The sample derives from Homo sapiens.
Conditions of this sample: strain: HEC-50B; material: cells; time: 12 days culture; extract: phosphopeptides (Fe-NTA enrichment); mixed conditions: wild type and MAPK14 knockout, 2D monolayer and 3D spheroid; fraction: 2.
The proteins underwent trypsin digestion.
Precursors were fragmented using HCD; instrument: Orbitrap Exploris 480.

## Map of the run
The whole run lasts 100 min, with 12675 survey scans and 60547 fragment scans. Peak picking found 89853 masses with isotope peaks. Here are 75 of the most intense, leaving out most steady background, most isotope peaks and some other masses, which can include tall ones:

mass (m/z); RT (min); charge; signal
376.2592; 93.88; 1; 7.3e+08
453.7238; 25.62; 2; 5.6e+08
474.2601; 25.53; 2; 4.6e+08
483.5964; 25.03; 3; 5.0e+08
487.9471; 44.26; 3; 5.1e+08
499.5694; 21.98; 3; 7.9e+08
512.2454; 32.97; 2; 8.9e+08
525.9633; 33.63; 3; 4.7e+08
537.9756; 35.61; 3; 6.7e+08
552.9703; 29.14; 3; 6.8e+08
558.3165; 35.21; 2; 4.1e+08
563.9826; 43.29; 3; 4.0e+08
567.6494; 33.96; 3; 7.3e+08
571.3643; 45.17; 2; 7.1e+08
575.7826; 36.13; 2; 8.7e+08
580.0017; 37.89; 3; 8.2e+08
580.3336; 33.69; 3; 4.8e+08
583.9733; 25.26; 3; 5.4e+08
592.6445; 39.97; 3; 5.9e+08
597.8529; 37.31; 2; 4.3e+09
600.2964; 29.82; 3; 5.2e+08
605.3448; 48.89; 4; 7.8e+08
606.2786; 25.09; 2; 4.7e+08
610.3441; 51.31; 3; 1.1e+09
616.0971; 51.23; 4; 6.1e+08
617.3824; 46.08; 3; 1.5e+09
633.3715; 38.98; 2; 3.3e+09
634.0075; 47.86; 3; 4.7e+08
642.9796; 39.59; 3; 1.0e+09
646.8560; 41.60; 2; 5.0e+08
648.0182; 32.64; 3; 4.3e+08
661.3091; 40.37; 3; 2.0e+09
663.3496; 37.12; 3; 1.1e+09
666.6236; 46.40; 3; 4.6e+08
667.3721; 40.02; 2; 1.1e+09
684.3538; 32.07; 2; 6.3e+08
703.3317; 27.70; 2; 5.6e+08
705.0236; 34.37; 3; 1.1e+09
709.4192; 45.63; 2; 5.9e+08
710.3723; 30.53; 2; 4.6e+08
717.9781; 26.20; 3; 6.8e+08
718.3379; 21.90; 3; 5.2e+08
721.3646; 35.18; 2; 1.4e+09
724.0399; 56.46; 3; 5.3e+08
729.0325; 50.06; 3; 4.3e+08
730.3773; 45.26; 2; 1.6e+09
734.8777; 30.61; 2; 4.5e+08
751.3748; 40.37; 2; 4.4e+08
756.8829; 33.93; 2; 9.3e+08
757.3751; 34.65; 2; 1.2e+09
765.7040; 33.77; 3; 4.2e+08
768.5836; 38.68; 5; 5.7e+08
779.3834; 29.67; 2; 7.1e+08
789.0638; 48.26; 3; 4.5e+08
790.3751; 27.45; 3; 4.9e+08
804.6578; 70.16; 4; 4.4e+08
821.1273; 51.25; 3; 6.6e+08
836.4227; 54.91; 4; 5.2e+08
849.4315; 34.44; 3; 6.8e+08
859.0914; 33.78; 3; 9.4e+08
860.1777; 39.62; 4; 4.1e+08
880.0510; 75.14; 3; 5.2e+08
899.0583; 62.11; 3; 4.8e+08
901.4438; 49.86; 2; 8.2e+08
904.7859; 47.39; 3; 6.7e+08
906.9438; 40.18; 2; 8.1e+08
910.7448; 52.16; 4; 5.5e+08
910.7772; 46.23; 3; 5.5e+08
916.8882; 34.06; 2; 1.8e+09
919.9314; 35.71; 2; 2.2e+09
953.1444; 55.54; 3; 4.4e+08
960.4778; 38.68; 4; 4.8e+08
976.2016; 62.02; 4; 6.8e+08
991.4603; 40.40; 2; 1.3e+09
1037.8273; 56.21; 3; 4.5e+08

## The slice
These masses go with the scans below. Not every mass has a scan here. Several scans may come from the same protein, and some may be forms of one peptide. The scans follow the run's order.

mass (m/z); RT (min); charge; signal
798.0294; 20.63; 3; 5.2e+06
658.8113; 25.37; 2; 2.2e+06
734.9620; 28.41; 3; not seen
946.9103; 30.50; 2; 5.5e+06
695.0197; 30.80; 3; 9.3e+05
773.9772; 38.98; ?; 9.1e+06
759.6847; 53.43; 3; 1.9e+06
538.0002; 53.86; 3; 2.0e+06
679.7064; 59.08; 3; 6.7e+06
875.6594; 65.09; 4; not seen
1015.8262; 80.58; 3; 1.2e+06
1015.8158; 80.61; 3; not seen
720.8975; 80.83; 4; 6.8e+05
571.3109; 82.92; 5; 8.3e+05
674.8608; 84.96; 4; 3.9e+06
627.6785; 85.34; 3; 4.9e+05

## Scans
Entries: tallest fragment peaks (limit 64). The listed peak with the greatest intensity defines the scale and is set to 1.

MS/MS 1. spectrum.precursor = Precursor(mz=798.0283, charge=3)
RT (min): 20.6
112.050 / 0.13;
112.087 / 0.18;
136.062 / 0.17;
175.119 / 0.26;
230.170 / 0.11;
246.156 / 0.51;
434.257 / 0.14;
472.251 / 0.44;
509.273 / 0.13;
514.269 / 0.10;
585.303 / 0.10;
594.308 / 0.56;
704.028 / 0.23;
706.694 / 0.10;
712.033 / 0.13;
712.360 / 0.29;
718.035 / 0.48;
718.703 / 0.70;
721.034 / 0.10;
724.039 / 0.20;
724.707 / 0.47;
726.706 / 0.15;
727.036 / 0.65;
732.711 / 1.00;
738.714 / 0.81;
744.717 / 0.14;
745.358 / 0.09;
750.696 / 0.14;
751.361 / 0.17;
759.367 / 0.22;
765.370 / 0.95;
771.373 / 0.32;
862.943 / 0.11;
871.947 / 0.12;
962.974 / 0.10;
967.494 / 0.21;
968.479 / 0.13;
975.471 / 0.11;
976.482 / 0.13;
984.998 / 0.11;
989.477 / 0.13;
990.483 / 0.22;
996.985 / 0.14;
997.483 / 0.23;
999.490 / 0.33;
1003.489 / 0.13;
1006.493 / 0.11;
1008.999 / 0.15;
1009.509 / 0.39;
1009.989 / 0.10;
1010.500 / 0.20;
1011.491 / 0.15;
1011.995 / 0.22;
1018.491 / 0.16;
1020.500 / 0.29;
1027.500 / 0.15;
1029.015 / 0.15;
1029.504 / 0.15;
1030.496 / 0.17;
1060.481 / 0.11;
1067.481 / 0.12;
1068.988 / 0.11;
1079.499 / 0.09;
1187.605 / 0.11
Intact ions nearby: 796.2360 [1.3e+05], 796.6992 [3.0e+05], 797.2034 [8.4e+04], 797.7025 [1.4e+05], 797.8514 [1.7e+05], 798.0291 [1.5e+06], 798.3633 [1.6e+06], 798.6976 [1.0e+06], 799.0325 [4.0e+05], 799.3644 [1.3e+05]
Peak assignments: 175.119 -> y1, 246.156 -> y2, 472.251 -> y4, 434.257 -> b1, 509.273 -> b8²⁺, 1009.509 -> y10-H3PO4, 1187.605 -> b10-H3PO4, 594.308 -> b10-H3PO4²⁺, 765.370 -> p-H3PO4³⁺, 112.087 -> Imm-R-NH3
Best candidate: [TMTpro]-EGQGGAGRTS[Phospho]PGGRTS[Phospho]PEAR - moderate

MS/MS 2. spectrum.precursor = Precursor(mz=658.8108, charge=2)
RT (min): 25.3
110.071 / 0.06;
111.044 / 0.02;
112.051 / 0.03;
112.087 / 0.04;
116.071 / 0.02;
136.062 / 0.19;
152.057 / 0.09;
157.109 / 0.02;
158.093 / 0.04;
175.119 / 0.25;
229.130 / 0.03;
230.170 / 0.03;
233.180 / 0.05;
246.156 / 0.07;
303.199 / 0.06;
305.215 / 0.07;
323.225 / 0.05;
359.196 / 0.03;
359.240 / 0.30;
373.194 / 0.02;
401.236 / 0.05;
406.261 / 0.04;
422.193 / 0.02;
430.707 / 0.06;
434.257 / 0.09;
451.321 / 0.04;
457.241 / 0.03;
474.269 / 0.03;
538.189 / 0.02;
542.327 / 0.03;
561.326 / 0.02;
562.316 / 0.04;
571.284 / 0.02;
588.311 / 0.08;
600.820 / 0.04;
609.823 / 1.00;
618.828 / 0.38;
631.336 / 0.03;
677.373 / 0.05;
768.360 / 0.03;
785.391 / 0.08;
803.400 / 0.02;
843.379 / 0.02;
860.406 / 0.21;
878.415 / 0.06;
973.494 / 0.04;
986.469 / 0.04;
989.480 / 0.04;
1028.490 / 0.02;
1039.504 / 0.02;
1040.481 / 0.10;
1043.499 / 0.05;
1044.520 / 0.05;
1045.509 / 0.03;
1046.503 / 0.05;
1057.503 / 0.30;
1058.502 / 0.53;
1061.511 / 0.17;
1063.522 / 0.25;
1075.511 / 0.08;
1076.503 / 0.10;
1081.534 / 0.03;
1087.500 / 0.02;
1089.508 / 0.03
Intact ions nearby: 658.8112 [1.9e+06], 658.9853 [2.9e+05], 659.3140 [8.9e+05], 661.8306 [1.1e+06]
Peak assignments: 175.119 -> y1, 246.156 -> y2, 359.240 -> y3, 474.269 -> y4, 588.311 -> y5, 434.257 -> b1, 562.316 -> b2, 157.109 -> y1-H2O, 158.093 -> y1-NH3, 229.130 -> y2-NH3, 457.241 -> y4-NH3, 571.284 -> y5-NH3, 785.391 -> y7-H3PO4, 631.336 -> b3-H3PO4, 860.406 -> b5-H3PO4, 973.494 -> b6-H3PO4, 1044.520 -> b7-H3PO4, 406.261 -> a1, 609.823 -> p-H3PO4²⁺, 112.087 -> Imm-R-NH3, 305.215 -> cleaved tag
Best candidate: [TMTpro]-EQS[Phospho]NDIAR - very high

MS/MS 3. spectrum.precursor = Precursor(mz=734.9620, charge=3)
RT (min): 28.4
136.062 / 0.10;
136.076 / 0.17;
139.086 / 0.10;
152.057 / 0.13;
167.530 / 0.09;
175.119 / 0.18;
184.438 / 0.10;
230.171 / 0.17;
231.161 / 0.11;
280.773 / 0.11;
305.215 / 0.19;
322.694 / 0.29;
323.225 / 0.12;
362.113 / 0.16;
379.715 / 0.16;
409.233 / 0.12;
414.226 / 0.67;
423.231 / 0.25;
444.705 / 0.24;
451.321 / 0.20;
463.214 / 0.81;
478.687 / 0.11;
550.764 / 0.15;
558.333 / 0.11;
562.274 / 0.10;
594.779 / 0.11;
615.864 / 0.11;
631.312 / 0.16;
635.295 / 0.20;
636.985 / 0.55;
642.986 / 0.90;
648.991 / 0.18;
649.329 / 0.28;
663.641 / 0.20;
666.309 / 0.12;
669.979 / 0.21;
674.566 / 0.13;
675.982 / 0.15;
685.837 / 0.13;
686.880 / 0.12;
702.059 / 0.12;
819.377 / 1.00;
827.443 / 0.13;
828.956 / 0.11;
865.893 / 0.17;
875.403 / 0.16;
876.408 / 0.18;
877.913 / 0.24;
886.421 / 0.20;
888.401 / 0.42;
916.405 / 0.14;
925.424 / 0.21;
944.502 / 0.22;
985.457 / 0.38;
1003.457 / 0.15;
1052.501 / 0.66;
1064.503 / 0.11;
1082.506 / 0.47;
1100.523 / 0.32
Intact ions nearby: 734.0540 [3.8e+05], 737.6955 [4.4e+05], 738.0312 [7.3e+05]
Peak assignments: nothing assigned
Best candidate: none found

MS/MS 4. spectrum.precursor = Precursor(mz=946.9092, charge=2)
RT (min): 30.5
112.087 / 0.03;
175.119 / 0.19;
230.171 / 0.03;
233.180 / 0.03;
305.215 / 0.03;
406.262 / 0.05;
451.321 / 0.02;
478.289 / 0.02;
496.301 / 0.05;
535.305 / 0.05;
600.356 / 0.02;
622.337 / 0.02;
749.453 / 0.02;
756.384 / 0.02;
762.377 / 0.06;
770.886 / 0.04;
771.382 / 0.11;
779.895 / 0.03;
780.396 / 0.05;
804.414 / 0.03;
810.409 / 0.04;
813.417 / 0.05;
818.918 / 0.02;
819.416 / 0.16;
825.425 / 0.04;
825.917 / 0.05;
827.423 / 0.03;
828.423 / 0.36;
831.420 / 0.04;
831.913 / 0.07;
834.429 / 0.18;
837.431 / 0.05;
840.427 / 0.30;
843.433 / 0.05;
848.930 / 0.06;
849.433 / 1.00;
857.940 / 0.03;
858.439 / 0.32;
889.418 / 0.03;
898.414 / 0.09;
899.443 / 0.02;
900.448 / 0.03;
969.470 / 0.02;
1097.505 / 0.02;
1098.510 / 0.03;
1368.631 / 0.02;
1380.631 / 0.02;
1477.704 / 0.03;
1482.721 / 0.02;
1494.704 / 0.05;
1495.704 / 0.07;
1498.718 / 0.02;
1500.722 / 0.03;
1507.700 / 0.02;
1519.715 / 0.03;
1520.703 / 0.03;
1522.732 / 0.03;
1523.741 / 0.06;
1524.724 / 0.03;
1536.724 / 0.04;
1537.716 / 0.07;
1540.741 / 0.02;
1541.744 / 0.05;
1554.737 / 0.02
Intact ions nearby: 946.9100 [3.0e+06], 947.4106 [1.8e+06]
Peak assignments: 175.119 -> y1, 406.262 -> b1, 535.305 -> b2, 622.337 -> b3, 899.443 -> b6, 600.356 -> y5-H3PO4, 1097.505 -> b8-H3PO4, 112.087 -> Imm-R-NH3, 305.215 -> cleaved tag, 1098.510 -> b8-H3PO4+i
Best candidate: [TMTpro]-TESGYGS[Phospho]ESS[Phospho]LRR - low; else [TMTpro]-TESGYGS[Phospho]ES[Phospho]SLRR - very low
The doubt is over which residue is modified.

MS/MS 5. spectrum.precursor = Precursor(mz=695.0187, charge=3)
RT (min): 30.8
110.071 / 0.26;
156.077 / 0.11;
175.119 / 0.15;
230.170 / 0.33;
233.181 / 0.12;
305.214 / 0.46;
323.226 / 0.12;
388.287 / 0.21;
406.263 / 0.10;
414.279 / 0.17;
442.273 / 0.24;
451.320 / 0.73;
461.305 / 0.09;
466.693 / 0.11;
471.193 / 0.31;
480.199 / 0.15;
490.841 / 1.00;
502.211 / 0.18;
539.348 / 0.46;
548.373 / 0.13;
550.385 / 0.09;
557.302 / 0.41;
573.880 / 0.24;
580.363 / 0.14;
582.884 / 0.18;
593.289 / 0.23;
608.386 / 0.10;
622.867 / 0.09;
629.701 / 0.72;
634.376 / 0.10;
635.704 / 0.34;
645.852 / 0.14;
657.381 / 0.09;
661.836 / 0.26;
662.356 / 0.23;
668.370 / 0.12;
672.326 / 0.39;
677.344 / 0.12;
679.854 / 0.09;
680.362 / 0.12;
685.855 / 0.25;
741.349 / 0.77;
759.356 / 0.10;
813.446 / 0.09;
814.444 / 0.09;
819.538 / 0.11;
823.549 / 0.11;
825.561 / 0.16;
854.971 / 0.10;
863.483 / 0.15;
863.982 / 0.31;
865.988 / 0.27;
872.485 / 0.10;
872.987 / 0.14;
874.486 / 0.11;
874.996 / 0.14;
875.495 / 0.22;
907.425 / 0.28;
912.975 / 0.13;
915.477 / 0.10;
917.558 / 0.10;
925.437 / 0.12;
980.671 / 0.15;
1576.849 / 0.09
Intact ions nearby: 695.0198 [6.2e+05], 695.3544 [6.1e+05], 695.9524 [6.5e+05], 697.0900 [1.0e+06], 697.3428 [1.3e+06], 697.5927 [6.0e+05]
Peak assignments: 451.320 -> y1, 980.671 -> y3, 490.841 -> y3²⁺, 622.867 -> y5²⁺, 442.273 -> b1, 557.302 -> b2, 672.326 -> b3, 573.880 -> y5-H3PO4²⁺, 657.381 -> y6-H3PO4²⁺, 741.349 -> b4-H3PO4, 414.279 -> a1, 662.356 -> p-H3PO4³⁺, 110.071 -> Imm-H, 305.214 -> cleaved tag
Best candidate: [TMTpro]-HDDS[Phospho]PS[Phospho]PK[TMTpro]K[TMTpro] - very high

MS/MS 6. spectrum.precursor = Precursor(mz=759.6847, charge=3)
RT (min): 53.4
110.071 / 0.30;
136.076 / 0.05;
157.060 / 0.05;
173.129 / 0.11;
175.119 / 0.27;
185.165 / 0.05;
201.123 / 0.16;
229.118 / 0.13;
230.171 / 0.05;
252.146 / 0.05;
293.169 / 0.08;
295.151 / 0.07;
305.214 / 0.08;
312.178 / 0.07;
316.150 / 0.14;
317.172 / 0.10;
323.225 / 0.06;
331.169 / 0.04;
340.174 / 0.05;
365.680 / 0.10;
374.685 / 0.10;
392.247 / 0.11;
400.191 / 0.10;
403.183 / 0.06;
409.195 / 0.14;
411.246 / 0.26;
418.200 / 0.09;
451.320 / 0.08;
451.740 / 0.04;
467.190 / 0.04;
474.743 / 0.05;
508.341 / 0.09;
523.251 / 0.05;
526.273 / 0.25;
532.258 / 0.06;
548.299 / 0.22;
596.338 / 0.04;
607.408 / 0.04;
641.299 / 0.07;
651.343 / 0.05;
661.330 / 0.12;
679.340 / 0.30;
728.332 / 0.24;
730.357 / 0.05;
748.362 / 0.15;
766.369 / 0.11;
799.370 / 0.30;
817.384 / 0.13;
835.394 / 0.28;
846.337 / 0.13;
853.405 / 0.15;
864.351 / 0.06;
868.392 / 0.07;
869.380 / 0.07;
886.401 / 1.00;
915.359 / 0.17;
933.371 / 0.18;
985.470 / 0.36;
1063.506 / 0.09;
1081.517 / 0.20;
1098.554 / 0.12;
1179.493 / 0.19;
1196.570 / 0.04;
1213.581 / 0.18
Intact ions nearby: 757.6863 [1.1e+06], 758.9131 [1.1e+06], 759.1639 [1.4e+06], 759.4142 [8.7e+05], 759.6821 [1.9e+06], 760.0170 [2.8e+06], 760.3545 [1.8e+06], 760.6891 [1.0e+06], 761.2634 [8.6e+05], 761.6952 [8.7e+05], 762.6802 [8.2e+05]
Peak assignments: 175.119 -> y1, 312.178 -> y2, 411.246 -> y3, 526.273 -> y4, 641.299 -> y5, 728.332 -> y6, 799.370 -> y7, 400.191 -> y7²⁺, 886.401 -> y8, 985.470 -> y9, 1098.554 -> y10, 1213.581 -> y11, 392.247 -> b1, 864.351 -> b5, 1179.493 -> b8, 295.151 -> y2-NH3, 868.392 -> y8-H2O, 869.380 -> y8-NH3, 548.299 -> b3-H3PO4, 679.340 -> b4-H3PO4, 766.369 -> b5-H3PO4, 846.337 -> b5-H2O, 853.405 -> b6-H3PO4, 933.371 -> b6-H2O, 1081.517 -> b8-H3PO4, 173.129 -> internal SI-CO, 201.123 -> internal SI, 229.118 -> internal ID, 316.150 -> internal SID, 403.183 -> internal SSID, 467.190 -> internal DDVH, 110.071 -> Imm-H, 305.214 -> cleaved tag
Best candidate: [TMTpro]-SSS[Phospho]MSSIDLVSASDDVHR - low; else [TMTpro]-SS[Phospho]SMSSIDLVSASDDVHR - low
The doubt is over which residue is modified.

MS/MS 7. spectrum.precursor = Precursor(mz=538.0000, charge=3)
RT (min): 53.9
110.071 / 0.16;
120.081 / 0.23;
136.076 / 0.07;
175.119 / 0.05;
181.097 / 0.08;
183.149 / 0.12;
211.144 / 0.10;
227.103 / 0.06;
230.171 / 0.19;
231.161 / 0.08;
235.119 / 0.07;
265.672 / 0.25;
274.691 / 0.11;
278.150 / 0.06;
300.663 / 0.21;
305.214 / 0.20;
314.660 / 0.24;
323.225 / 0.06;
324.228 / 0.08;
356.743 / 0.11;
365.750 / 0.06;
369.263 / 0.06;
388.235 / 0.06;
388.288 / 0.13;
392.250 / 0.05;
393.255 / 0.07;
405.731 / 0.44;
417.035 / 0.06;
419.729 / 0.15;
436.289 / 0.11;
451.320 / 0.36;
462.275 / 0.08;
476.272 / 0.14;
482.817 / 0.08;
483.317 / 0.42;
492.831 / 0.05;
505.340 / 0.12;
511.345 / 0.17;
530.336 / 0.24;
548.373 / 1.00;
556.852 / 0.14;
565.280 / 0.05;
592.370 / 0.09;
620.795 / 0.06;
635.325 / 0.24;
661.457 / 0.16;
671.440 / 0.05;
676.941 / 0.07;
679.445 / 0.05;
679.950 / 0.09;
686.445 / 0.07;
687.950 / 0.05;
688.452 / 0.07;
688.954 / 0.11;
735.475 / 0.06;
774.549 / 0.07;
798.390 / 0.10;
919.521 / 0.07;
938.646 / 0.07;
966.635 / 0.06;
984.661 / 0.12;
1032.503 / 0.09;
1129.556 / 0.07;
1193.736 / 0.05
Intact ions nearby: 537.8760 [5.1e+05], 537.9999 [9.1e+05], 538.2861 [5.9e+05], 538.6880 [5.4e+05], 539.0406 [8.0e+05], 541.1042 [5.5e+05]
Peak assignments: 451.320 -> y1, 548.373 -> y2, 274.691 -> y2²⁺, 661.457 -> y3, 231.161 -> b1²⁺, 314.660 -> b2²⁺, 419.729 -> b4²⁺, 476.272 -> b5²⁺, 530.336 -> b2-H3PO4, 265.672 -> b2-H3PO4²⁺, 966.635 -> b6-H3PO4, 505.340 -> p-H3PO4³⁺, 324.228 -> internal PIL, 305.214 -> cleaved tag
Best candidate: [TMTpro]-RS[Phospho]PILLPK[TMTpro] - very high

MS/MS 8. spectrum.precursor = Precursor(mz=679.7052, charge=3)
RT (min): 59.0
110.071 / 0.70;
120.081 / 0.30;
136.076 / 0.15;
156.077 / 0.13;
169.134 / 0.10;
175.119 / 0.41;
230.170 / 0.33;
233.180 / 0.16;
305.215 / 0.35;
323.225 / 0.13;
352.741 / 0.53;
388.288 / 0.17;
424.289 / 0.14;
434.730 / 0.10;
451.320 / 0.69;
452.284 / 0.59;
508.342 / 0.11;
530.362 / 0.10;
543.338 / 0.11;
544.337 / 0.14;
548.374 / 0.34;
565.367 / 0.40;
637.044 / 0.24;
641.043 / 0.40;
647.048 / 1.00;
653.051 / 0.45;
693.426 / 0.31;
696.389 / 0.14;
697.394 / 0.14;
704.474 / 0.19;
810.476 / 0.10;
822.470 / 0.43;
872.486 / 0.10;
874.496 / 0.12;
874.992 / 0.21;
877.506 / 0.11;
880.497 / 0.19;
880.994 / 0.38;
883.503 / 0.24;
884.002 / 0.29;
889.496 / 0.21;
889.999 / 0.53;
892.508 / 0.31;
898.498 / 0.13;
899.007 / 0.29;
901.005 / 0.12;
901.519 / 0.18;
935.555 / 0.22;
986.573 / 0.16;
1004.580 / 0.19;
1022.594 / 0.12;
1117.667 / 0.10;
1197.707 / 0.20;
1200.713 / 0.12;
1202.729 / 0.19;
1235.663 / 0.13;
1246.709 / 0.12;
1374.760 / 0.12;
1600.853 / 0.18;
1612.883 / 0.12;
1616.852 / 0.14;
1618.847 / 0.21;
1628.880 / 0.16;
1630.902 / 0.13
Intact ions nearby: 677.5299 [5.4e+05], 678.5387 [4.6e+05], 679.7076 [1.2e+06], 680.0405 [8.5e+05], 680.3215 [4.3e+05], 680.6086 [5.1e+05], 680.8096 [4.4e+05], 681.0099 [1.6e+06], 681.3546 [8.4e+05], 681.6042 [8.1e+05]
Peak assignments: 175.119 -> y1, 704.474 -> y3, 352.741 -> y3²⁺, 452.284 -> b1, 565.367 -> b2, 693.426 -> b3, 822.470 -> b4, 935.555 -> b5, 1022.594 -> b6, 1117.667 -> y8-H3PO4, 1246.709 -> y9-H3PO4, 1374.760 -> y10-H3PO4, 1004.580 -> b6-H2O, 1235.663 -> b9-H3PO4, 424.289 -> a1, 647.048 -> p-H3PO4³⁺, 120.081 -> Imm-F, 305.215 -> cleaved tag
Best candidate: [TMTpro]-FIQELSGSS[Phospho]PK[TMTpro]R - moderate; else [TMTpro]-FIQELSGS[Phospho]SPK[TMTpro]R - very low; else [TMTpro]-FIQELS[Phospho]GSSPK[TMTpro]R - very low
The doubt is over which residue is modified.

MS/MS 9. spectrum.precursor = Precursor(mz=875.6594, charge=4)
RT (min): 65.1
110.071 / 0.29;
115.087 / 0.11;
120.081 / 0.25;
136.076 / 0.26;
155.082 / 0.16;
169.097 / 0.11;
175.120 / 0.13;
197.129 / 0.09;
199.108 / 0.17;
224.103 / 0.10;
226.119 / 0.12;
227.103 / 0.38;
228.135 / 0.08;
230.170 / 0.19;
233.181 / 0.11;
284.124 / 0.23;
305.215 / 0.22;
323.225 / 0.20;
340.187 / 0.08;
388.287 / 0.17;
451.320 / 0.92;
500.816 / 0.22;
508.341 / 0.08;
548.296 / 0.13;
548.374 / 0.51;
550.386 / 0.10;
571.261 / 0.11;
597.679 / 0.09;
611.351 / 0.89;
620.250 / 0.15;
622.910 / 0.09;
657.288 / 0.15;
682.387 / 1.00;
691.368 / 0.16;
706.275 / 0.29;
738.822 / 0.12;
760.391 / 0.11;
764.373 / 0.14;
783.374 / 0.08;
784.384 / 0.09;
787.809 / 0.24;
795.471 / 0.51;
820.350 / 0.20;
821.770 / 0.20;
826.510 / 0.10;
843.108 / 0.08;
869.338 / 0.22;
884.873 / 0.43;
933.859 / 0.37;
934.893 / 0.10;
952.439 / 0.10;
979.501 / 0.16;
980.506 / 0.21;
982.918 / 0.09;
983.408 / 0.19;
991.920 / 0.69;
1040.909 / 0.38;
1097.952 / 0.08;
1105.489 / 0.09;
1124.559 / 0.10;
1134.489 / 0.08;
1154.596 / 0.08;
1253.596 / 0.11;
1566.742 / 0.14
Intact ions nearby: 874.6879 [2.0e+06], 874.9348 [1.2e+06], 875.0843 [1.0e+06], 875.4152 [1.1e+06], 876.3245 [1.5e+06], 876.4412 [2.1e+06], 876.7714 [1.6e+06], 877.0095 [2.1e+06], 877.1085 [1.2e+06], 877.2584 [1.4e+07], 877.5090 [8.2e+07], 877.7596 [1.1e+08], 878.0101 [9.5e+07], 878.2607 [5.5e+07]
Peak assignments: 451.320 -> y1, 611.351 -> y2, 682.387 -> y3, 795.471 -> y4, 691.368 -> b3, 620.250 -> b7²⁺, 706.275 -> b9²⁺, 787.809 -> b10²⁺, 869.338 -> b11²⁺, 933.859 -> b12²⁺, 622.910 -> b12³⁺, 1040.909 -> b14²⁺, 760.391 -> b4-H3PO4, 571.261 -> b7-H3PO4²⁺, 657.288 -> b9-H3PO4²⁺, 738.822 -> b10-H3PO4²⁺, 820.350 -> b11-H3PO4²⁺, 884.873 -> b12-H3PO4²⁺, 991.920 -> b14-H3PO4²⁺, 1105.489 -> b16-H3PO4²⁺, 155.082 -> internal GP, 199.108 -> internal PE-CO, 227.103 -> internal PE, 228.135 -> internal IN, 284.124 -> internal GPE, 340.187 -> internal PEI, 110.071 -> Imm-H, 136.076 -> Imm-Y, 305.215 -> cleaved tag
Best candidate: [TMTpro]-DRDS[Phospho]HEDGDYYEVDINGPEILAC[Carbamidomethyl]K[TMTpro] at M+1 - high; else [TMTpro]-DRDS[Phospho]HEDGDYYEVDIN[Deamidated]GPEILAC[Carbamidomethyl]K[TMTpro] - very low
The extra dalton could be deamidation or an isotope peak.

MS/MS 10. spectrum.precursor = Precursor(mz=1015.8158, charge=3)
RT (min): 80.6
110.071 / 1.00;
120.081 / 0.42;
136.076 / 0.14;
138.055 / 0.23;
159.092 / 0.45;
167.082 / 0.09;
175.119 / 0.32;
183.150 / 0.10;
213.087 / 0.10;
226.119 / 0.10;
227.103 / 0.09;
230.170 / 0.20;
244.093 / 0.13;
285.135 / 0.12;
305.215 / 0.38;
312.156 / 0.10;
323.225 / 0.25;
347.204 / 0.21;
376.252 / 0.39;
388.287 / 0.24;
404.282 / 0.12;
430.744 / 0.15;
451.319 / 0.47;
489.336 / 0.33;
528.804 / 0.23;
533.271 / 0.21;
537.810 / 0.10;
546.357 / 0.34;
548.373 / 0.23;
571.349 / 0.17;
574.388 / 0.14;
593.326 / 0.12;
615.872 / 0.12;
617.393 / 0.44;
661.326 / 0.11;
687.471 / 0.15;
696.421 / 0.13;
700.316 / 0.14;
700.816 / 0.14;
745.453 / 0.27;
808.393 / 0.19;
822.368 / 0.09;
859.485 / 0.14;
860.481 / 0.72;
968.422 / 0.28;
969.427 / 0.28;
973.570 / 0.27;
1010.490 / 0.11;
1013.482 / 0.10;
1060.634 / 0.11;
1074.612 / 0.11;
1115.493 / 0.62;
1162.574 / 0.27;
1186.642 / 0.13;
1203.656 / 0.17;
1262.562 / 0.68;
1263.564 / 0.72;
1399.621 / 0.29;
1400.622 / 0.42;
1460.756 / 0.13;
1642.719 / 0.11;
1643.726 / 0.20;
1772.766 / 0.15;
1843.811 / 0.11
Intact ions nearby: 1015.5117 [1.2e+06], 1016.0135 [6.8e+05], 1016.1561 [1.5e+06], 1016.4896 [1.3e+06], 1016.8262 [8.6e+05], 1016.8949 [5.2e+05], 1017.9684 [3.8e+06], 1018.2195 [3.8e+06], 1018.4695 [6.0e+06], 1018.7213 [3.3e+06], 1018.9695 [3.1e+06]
Peak assignments: 175.119 -> y1, 347.204 -> y3, 533.271 -> y5, 661.326 -> y6, 808.393 -> y7, 968.422 -> y8, 1115.493 -> y9, 1262.562 -> y10, 1399.621 -> y11, 700.316 -> y11²⁺, 1642.719 -> y13, 376.252 -> b1, 489.336 -> b2, 546.357 -> b3, 617.393 -> b4, 745.453 -> b5, 860.481 -> b6, 973.570 -> b7, 1074.612 -> b8, 1203.656 -> b9, 1460.756 -> b12, 244.093 -> internal QD, 285.135 -> internal HF, 110.071 -> Imm-H, 120.081 -> Imm-F, 159.092 -> Imm-W, 305.215 -> cleaved tag, 700.816 -> y11²⁺+i, 969.427 -> y8+i, 1263.564 -> y10+i, 1400.622 -> y11+i, 1643.726 -> y13+i
Best candidate: [TMTpro]-ALGAQDLTEAEGWHFFC[Carbamidomethyl]FQGEATR - high

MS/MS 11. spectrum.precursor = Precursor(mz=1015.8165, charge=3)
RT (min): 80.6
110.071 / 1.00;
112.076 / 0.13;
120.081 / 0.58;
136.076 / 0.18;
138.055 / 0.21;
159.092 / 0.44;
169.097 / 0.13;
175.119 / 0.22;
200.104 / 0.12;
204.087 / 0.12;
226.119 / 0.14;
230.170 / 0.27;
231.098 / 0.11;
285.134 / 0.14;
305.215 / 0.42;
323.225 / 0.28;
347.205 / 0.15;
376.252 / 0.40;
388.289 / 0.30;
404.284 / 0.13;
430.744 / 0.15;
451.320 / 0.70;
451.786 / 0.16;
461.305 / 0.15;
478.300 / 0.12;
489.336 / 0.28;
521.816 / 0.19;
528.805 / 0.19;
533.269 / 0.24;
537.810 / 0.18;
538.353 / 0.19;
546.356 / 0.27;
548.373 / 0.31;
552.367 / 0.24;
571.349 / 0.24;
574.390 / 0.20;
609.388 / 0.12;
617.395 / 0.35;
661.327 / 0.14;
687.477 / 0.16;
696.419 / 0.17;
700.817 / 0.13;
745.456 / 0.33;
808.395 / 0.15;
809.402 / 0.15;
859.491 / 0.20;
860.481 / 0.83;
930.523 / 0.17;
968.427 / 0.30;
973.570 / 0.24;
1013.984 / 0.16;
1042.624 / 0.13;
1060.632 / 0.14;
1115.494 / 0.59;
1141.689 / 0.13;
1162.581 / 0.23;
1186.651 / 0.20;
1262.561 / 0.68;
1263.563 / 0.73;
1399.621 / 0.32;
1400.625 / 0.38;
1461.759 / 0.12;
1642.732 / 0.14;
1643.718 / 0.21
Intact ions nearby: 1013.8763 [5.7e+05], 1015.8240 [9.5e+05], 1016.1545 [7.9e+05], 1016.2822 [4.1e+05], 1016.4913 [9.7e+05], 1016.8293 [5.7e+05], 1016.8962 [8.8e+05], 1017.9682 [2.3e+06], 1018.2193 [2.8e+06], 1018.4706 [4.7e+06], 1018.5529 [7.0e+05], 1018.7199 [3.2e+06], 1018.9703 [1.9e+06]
Same precursor as scan 10 and at about the same time. The peaks in common include that scan's y5, y6, y7, y8, y9, y10, y11 and y13.
Peak assignments: 175.119 -> y1, 347.205 -> y3, 533.269 -> y5, 661.327 -> y6, 808.395 -> y7, 968.427 -> y8, 1115.494 -> y9, 1262.561 -> y10, 1399.621 -> y11, 1642.732 -> y13, 376.252 -> b1, 489.336 -> b2, 546.356 -> b3, 617.395 -> b4, 745.456 -> b5, 860.481 -> b6, 973.570 -> b7, 200.104 -> internal AQ, 231.098 -> internal TE, 285.134 -> internal HF, 110.071 -> Imm-H, 120.081 -> Imm-F, 159.092 -> Imm-W, 305.215 -> cleaved tag, 809.402 -> y7+i, 1263.563 -> y10+i, 1400.625 -> y11+i
Best candidate: [TMTpro]-ALGAQDLTEAEGWHFFC[Carbamidomethyl]FQGEATR - very high

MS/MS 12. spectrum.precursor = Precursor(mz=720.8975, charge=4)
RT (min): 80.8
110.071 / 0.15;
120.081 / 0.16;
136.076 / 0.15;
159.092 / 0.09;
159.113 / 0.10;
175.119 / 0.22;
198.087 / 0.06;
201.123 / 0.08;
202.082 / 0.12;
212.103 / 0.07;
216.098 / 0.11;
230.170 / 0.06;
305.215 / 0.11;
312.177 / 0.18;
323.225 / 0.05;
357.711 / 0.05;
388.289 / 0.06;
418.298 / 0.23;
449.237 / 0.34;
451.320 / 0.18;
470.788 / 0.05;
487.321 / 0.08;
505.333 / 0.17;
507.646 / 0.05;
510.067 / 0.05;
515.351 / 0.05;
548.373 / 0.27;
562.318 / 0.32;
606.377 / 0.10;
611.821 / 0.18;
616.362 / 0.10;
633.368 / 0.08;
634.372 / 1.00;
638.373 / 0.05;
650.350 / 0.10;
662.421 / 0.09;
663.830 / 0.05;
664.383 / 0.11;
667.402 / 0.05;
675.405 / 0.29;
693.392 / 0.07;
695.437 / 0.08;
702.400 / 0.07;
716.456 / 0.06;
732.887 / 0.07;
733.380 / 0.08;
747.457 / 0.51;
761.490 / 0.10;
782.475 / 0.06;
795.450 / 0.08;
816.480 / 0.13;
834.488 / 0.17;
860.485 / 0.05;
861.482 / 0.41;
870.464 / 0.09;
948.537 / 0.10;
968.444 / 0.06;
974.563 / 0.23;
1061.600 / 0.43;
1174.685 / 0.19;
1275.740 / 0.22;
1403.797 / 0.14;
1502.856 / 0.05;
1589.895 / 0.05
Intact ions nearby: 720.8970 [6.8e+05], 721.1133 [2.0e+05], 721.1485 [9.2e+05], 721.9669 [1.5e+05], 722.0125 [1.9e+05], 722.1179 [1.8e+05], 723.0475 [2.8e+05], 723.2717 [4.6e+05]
Peak assignments: 175.119 -> y1, 312.177 -> y2, 449.237 -> y3, 562.318 -> y4, 675.405 -> y5, 861.482 -> y6, 974.563 -> y7, 1061.600 -> y8, 1174.685 -> y9, 1275.740 -> y10, 638.373 -> y10²⁺, 1403.797 -> y11, 702.400 -> y11²⁺, 1502.856 -> y12, 1589.895 -> y13, 795.450 -> y13²⁺, 418.298 -> b1, 505.333 -> b2, 634.372 -> b3, 747.457 -> b4, 834.488 -> b5, 948.537 -> b6, 693.392 -> y11-H2O²⁺, 487.321 -> b2-H2O, 616.362 -> b3-H2O, 816.480 -> b5-H2O, 606.377 -> a3, 198.087 -> internal SQ-H2O, 201.123 -> internal LS, 202.082 -> internal SN, 216.098 -> internal SQ, 110.071 -> Imm-H, 159.092 -> Imm-W, 305.215 -> cleaved tag
Best candidate: [TMTpro]-LSELSNSQQSVQTLSLWLIHHR - very high

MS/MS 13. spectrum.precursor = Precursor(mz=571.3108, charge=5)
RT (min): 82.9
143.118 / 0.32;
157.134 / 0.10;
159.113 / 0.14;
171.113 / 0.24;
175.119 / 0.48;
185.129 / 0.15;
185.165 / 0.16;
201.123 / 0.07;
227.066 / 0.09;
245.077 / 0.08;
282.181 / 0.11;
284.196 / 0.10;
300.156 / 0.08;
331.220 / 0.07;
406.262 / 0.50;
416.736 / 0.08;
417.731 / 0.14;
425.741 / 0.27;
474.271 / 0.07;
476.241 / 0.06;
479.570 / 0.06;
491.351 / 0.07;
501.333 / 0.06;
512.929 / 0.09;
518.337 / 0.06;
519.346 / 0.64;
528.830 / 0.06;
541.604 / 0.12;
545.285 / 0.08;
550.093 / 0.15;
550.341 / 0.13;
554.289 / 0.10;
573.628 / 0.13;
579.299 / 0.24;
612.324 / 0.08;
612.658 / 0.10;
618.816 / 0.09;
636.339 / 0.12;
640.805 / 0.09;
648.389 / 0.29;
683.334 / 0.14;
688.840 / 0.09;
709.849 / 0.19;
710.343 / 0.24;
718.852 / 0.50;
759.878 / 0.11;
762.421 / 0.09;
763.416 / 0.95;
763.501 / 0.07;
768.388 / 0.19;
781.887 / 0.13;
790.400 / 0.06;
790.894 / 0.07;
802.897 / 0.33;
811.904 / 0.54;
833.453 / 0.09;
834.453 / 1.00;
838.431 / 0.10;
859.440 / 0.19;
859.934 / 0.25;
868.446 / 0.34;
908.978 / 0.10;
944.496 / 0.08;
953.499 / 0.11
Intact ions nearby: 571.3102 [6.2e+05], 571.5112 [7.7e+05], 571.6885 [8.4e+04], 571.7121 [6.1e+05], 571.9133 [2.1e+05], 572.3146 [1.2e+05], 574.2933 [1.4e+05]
Peak assignments: 175.119 -> y1, 331.220 -> y2, 425.741 -> y6²⁺, 554.289 -> y9²⁺, 618.816 -> y10²⁺, 683.334 -> y11²⁺, 718.852 -> y12²⁺, 479.570 -> y12³⁺, 768.388 -> y13²⁺, 811.904 -> y14²⁺, 541.604 -> y14³⁺, 868.446 -> y15²⁺, 579.299 -> y15³⁺, 612.324 -> y16³⁺, 953.499 -> y17²⁺, 406.262 -> b1, 519.346 -> b2, 648.389 -> b3, 763.416 -> b4, 834.453 -> b5, 833.453 -> y6-NH3, 416.736 -> y6-H2O²⁺, 545.285 -> y9-H2O²⁺, 709.849 -> y12-H2O²⁺, 710.343 -> y12-NH3²⁺, 759.878 -> y13-NH3²⁺, 802.897 -> y14-H2O²⁺, 859.440 -> y15-H2O²⁺, 859.934 -> y15-NH3²⁺, 908.978 -> y16-H2O²⁺, 944.496 -> y17-H2O²⁺, 501.333 -> b2-H2O, 491.351 -> a2, 143.118 -> internal AV-CO, 157.134 -> internal AI-CO, 171.113 -> internal AV, 185.129 -> internal AI, 201.123 -> internal LS, 227.066 -> internal ED-H2O, 245.077 -> internal ED, 284.196 -> internal IAV, 300.156 -> internal DAI, 612.658 -> y16³⁺+i
Best candidate: [TMTpro]-TIEDAIAVLSVAEEAADRHPERR - very high

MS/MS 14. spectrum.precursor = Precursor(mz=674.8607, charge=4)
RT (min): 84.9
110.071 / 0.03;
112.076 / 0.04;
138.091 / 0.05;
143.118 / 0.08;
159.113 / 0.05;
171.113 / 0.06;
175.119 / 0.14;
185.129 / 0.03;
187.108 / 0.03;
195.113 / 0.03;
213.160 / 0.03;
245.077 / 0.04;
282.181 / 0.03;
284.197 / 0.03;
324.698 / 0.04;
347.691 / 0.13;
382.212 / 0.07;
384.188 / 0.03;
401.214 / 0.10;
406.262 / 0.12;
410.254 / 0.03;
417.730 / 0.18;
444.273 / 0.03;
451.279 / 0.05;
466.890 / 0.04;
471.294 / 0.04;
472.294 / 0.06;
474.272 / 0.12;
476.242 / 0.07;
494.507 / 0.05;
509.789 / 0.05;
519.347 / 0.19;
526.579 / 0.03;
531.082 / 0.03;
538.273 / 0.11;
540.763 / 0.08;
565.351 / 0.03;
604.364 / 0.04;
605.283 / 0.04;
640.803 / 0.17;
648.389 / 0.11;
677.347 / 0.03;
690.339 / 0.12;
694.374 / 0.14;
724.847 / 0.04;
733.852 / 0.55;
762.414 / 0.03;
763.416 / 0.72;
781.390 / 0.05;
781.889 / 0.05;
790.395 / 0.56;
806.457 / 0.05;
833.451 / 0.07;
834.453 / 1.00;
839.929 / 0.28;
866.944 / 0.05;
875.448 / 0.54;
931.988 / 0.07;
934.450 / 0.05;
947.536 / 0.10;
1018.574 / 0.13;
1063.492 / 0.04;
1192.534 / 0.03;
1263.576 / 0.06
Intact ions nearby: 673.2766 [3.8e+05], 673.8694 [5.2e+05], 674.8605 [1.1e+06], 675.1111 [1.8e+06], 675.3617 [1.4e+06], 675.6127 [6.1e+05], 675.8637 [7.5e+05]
Relative to scan 13, this peptide measures about 156.10 Da lighter. Recurring here: that scan's b1, b2, b3, b4, b5 and y1. Moved by the same mass, divided by the ion's charge: scan 13's y6²⁺ to 347.691 (y5²⁺ here), y9²⁺ to 476.242 (y8²⁺ here), y10²⁺ to 540.763 (y9²⁺ here), y11²⁺ to 605.283 (y10²⁺ here), y12²⁺ to 640.803 (y11²⁺ here).
Peak assignments: 175.119 -> y1, 401.214 -> y3, 538.273 -> y4, 694.374 -> y5, 347.691 -> y5²⁺, 476.242 -> y8²⁺, 540.763 -> y9²⁺, 605.283 -> y10²⁺, 640.803 -> y11²⁺, 690.339 -> y12²⁺, 733.852 -> y13²⁺, 790.395 -> y14²⁺, 839.929 -> y15²⁺, 875.448 -> y16²⁺, 931.988 -> y17²⁺, 406.262 -> b1, 519.347 -> b2, 648.389 -> b3, 763.416 -> b4, 834.453 -> b5, 947.536 -> b6, 1018.574 -> b7, 384.188 -> y3-NH3, 677.347 -> y5-NH3, 934.450 -> y8-NH3, 1063.492 -> y9-NH3, 1192.534 -> y10-NH3, 1263.576 -> y11-NH3, 724.847 -> y13-H2O²⁺, 781.390 -> y14-H2O²⁺, 806.457 -> a5, 143.118 -> internal AV-CO, 159.113 -> internal SV-CO, 171.113 -> internal AV, 185.129 -> internal AI, 187.108 -> internal SV, 213.160 -> internal VL, 245.077 -> internal ED, 284.197 -> internal IAV, 110.071 -> Imm-H, 781.889 -> y14-H2O²⁺+i
Best candidate: [TMTpro]-TIEDAIAVLSVAEEAADRHPER - very high

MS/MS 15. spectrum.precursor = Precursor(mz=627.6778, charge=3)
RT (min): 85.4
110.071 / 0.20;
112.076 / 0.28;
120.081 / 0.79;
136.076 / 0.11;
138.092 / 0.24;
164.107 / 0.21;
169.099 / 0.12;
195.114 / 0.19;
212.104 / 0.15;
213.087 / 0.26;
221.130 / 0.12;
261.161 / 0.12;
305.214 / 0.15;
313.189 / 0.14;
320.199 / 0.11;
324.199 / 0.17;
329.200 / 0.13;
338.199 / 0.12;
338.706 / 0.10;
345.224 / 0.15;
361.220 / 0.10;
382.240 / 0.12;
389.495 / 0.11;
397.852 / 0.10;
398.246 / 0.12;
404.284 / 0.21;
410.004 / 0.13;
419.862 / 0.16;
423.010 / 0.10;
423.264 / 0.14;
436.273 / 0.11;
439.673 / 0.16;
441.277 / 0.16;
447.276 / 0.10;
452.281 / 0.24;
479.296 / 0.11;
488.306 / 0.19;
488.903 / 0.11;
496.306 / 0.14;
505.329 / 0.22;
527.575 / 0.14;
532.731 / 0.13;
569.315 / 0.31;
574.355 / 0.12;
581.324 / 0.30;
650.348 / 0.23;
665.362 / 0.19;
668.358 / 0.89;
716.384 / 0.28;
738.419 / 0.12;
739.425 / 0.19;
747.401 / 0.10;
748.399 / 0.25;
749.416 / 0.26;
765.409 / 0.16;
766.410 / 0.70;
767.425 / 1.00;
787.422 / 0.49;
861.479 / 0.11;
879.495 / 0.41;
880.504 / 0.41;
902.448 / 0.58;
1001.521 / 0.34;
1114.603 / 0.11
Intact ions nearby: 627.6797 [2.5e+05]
Peak assignments: 345.224 -> y3, 569.315 -> y5, 716.384 -> y6, 787.422 -> y7, 902.448 -> y8, 1001.521 -> y9, 1114.603 -> y10, 452.281 -> b1, 581.324 -> b2, 668.358 -> b3, 767.425 -> b4, 880.504 -> b5, 650.348 -> b3-H2O, 749.416 -> b4-H2O, 110.071 -> Imm-H, 120.081 -> Imm-F, 305.214 -> cleaved tag
Best candidate: [TMTpro]-FESVLVDAFSHVAR - very high

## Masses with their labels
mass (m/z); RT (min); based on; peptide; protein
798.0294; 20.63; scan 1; [TMTpro]-EGQGGAGRTS[Phospho]PGGRTS[Phospho]PEAR (uncertain); BICD2, if the peptide is right
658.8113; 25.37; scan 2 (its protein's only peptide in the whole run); [TMTpro]-EQS[Phospho]NDIAR; CBX5 (rests on one peptide)
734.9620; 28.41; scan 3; unassigned; -
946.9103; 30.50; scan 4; [TMTpro]-TESGYGS[Phospho]ESS[Phospho]LRR (site uncertain); CERT1
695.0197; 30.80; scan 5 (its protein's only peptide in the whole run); [TMTpro]-HDDS[Phospho]PS[Phospho]PK[TMTpro]K[TMTpro]; ETAA1 (rests on one peptide)
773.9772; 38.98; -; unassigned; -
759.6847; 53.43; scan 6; [TMTpro]-SSS[Phospho]MSSIDLVSASDDVHR (site uncertain); CERT1
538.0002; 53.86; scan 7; [TMTpro]-RS[Phospho]PILLPK[TMTpro]; BICD2
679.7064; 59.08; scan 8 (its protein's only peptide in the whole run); [TMTpro]-FIQELSGSS[Phospho]PK[TMTpro]R (site uncertain); TFAP4 (rests on one peptide)
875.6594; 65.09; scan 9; [TMTpro]-DRDS[Phospho]HEDGDYYEVDINGPEILAC[Carbamidomethyl]K[TMTpro] at M+1; BICD2
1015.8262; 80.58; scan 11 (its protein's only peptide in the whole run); [TMTpro]-ALGAQDLTEAEGWHFFC[Carbamidomethyl]FQGEATR; SAT2 (rests on one peptide)
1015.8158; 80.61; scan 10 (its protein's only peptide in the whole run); [TMTpro]-ALGAQDLTEAEGWHFFC[Carbamidomethyl]FQGEATR; SAT2 (rests on one peptide)
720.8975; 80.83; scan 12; [TMTpro]-LSELSNSQQSVQTLSLWLIHHR; RPRD1B (or a close relative)
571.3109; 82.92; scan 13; [TMTpro]-TIEDAIAVLSVAEEAADRHPERR; CCDC124
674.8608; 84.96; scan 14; [TMTpro]-TIEDAIAVLSVAEEAADRHPER; CCDC124
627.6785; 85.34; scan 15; [TMTpro]-FESVLVDAFSHVAR; RPRD1B

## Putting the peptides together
- Scans 4 and 6: 2 peptides of Ceramide transfer protein (CERT1, Q9Y5P4). These scans cover residues 117-129 and 375-392 of its 624 residues.
- Scans 7 and 9: 2 peptides of Protein bicaudal D homolog 2 (BICD2, Q8TD16). These scans cover residues 415-438 and 581-588 of its 824 residues. Scan 1 may belong here too.
- Scans 12 and 15: 2 peptides of Regulation of nuclear pre-mRNA domain-containing protein 1B (RPRD1B, Q9NQG5). These scans cover residues 13-34 and 81-94 of its 326 residues. 1 of the peptides could also come from a close relative.
- Scans 13 and 14: 2 peptides of Coiled-coil domain-containing protein 124 (CCDC124, Q96CT7). These scans cover residues 146-168 of its 223 residues.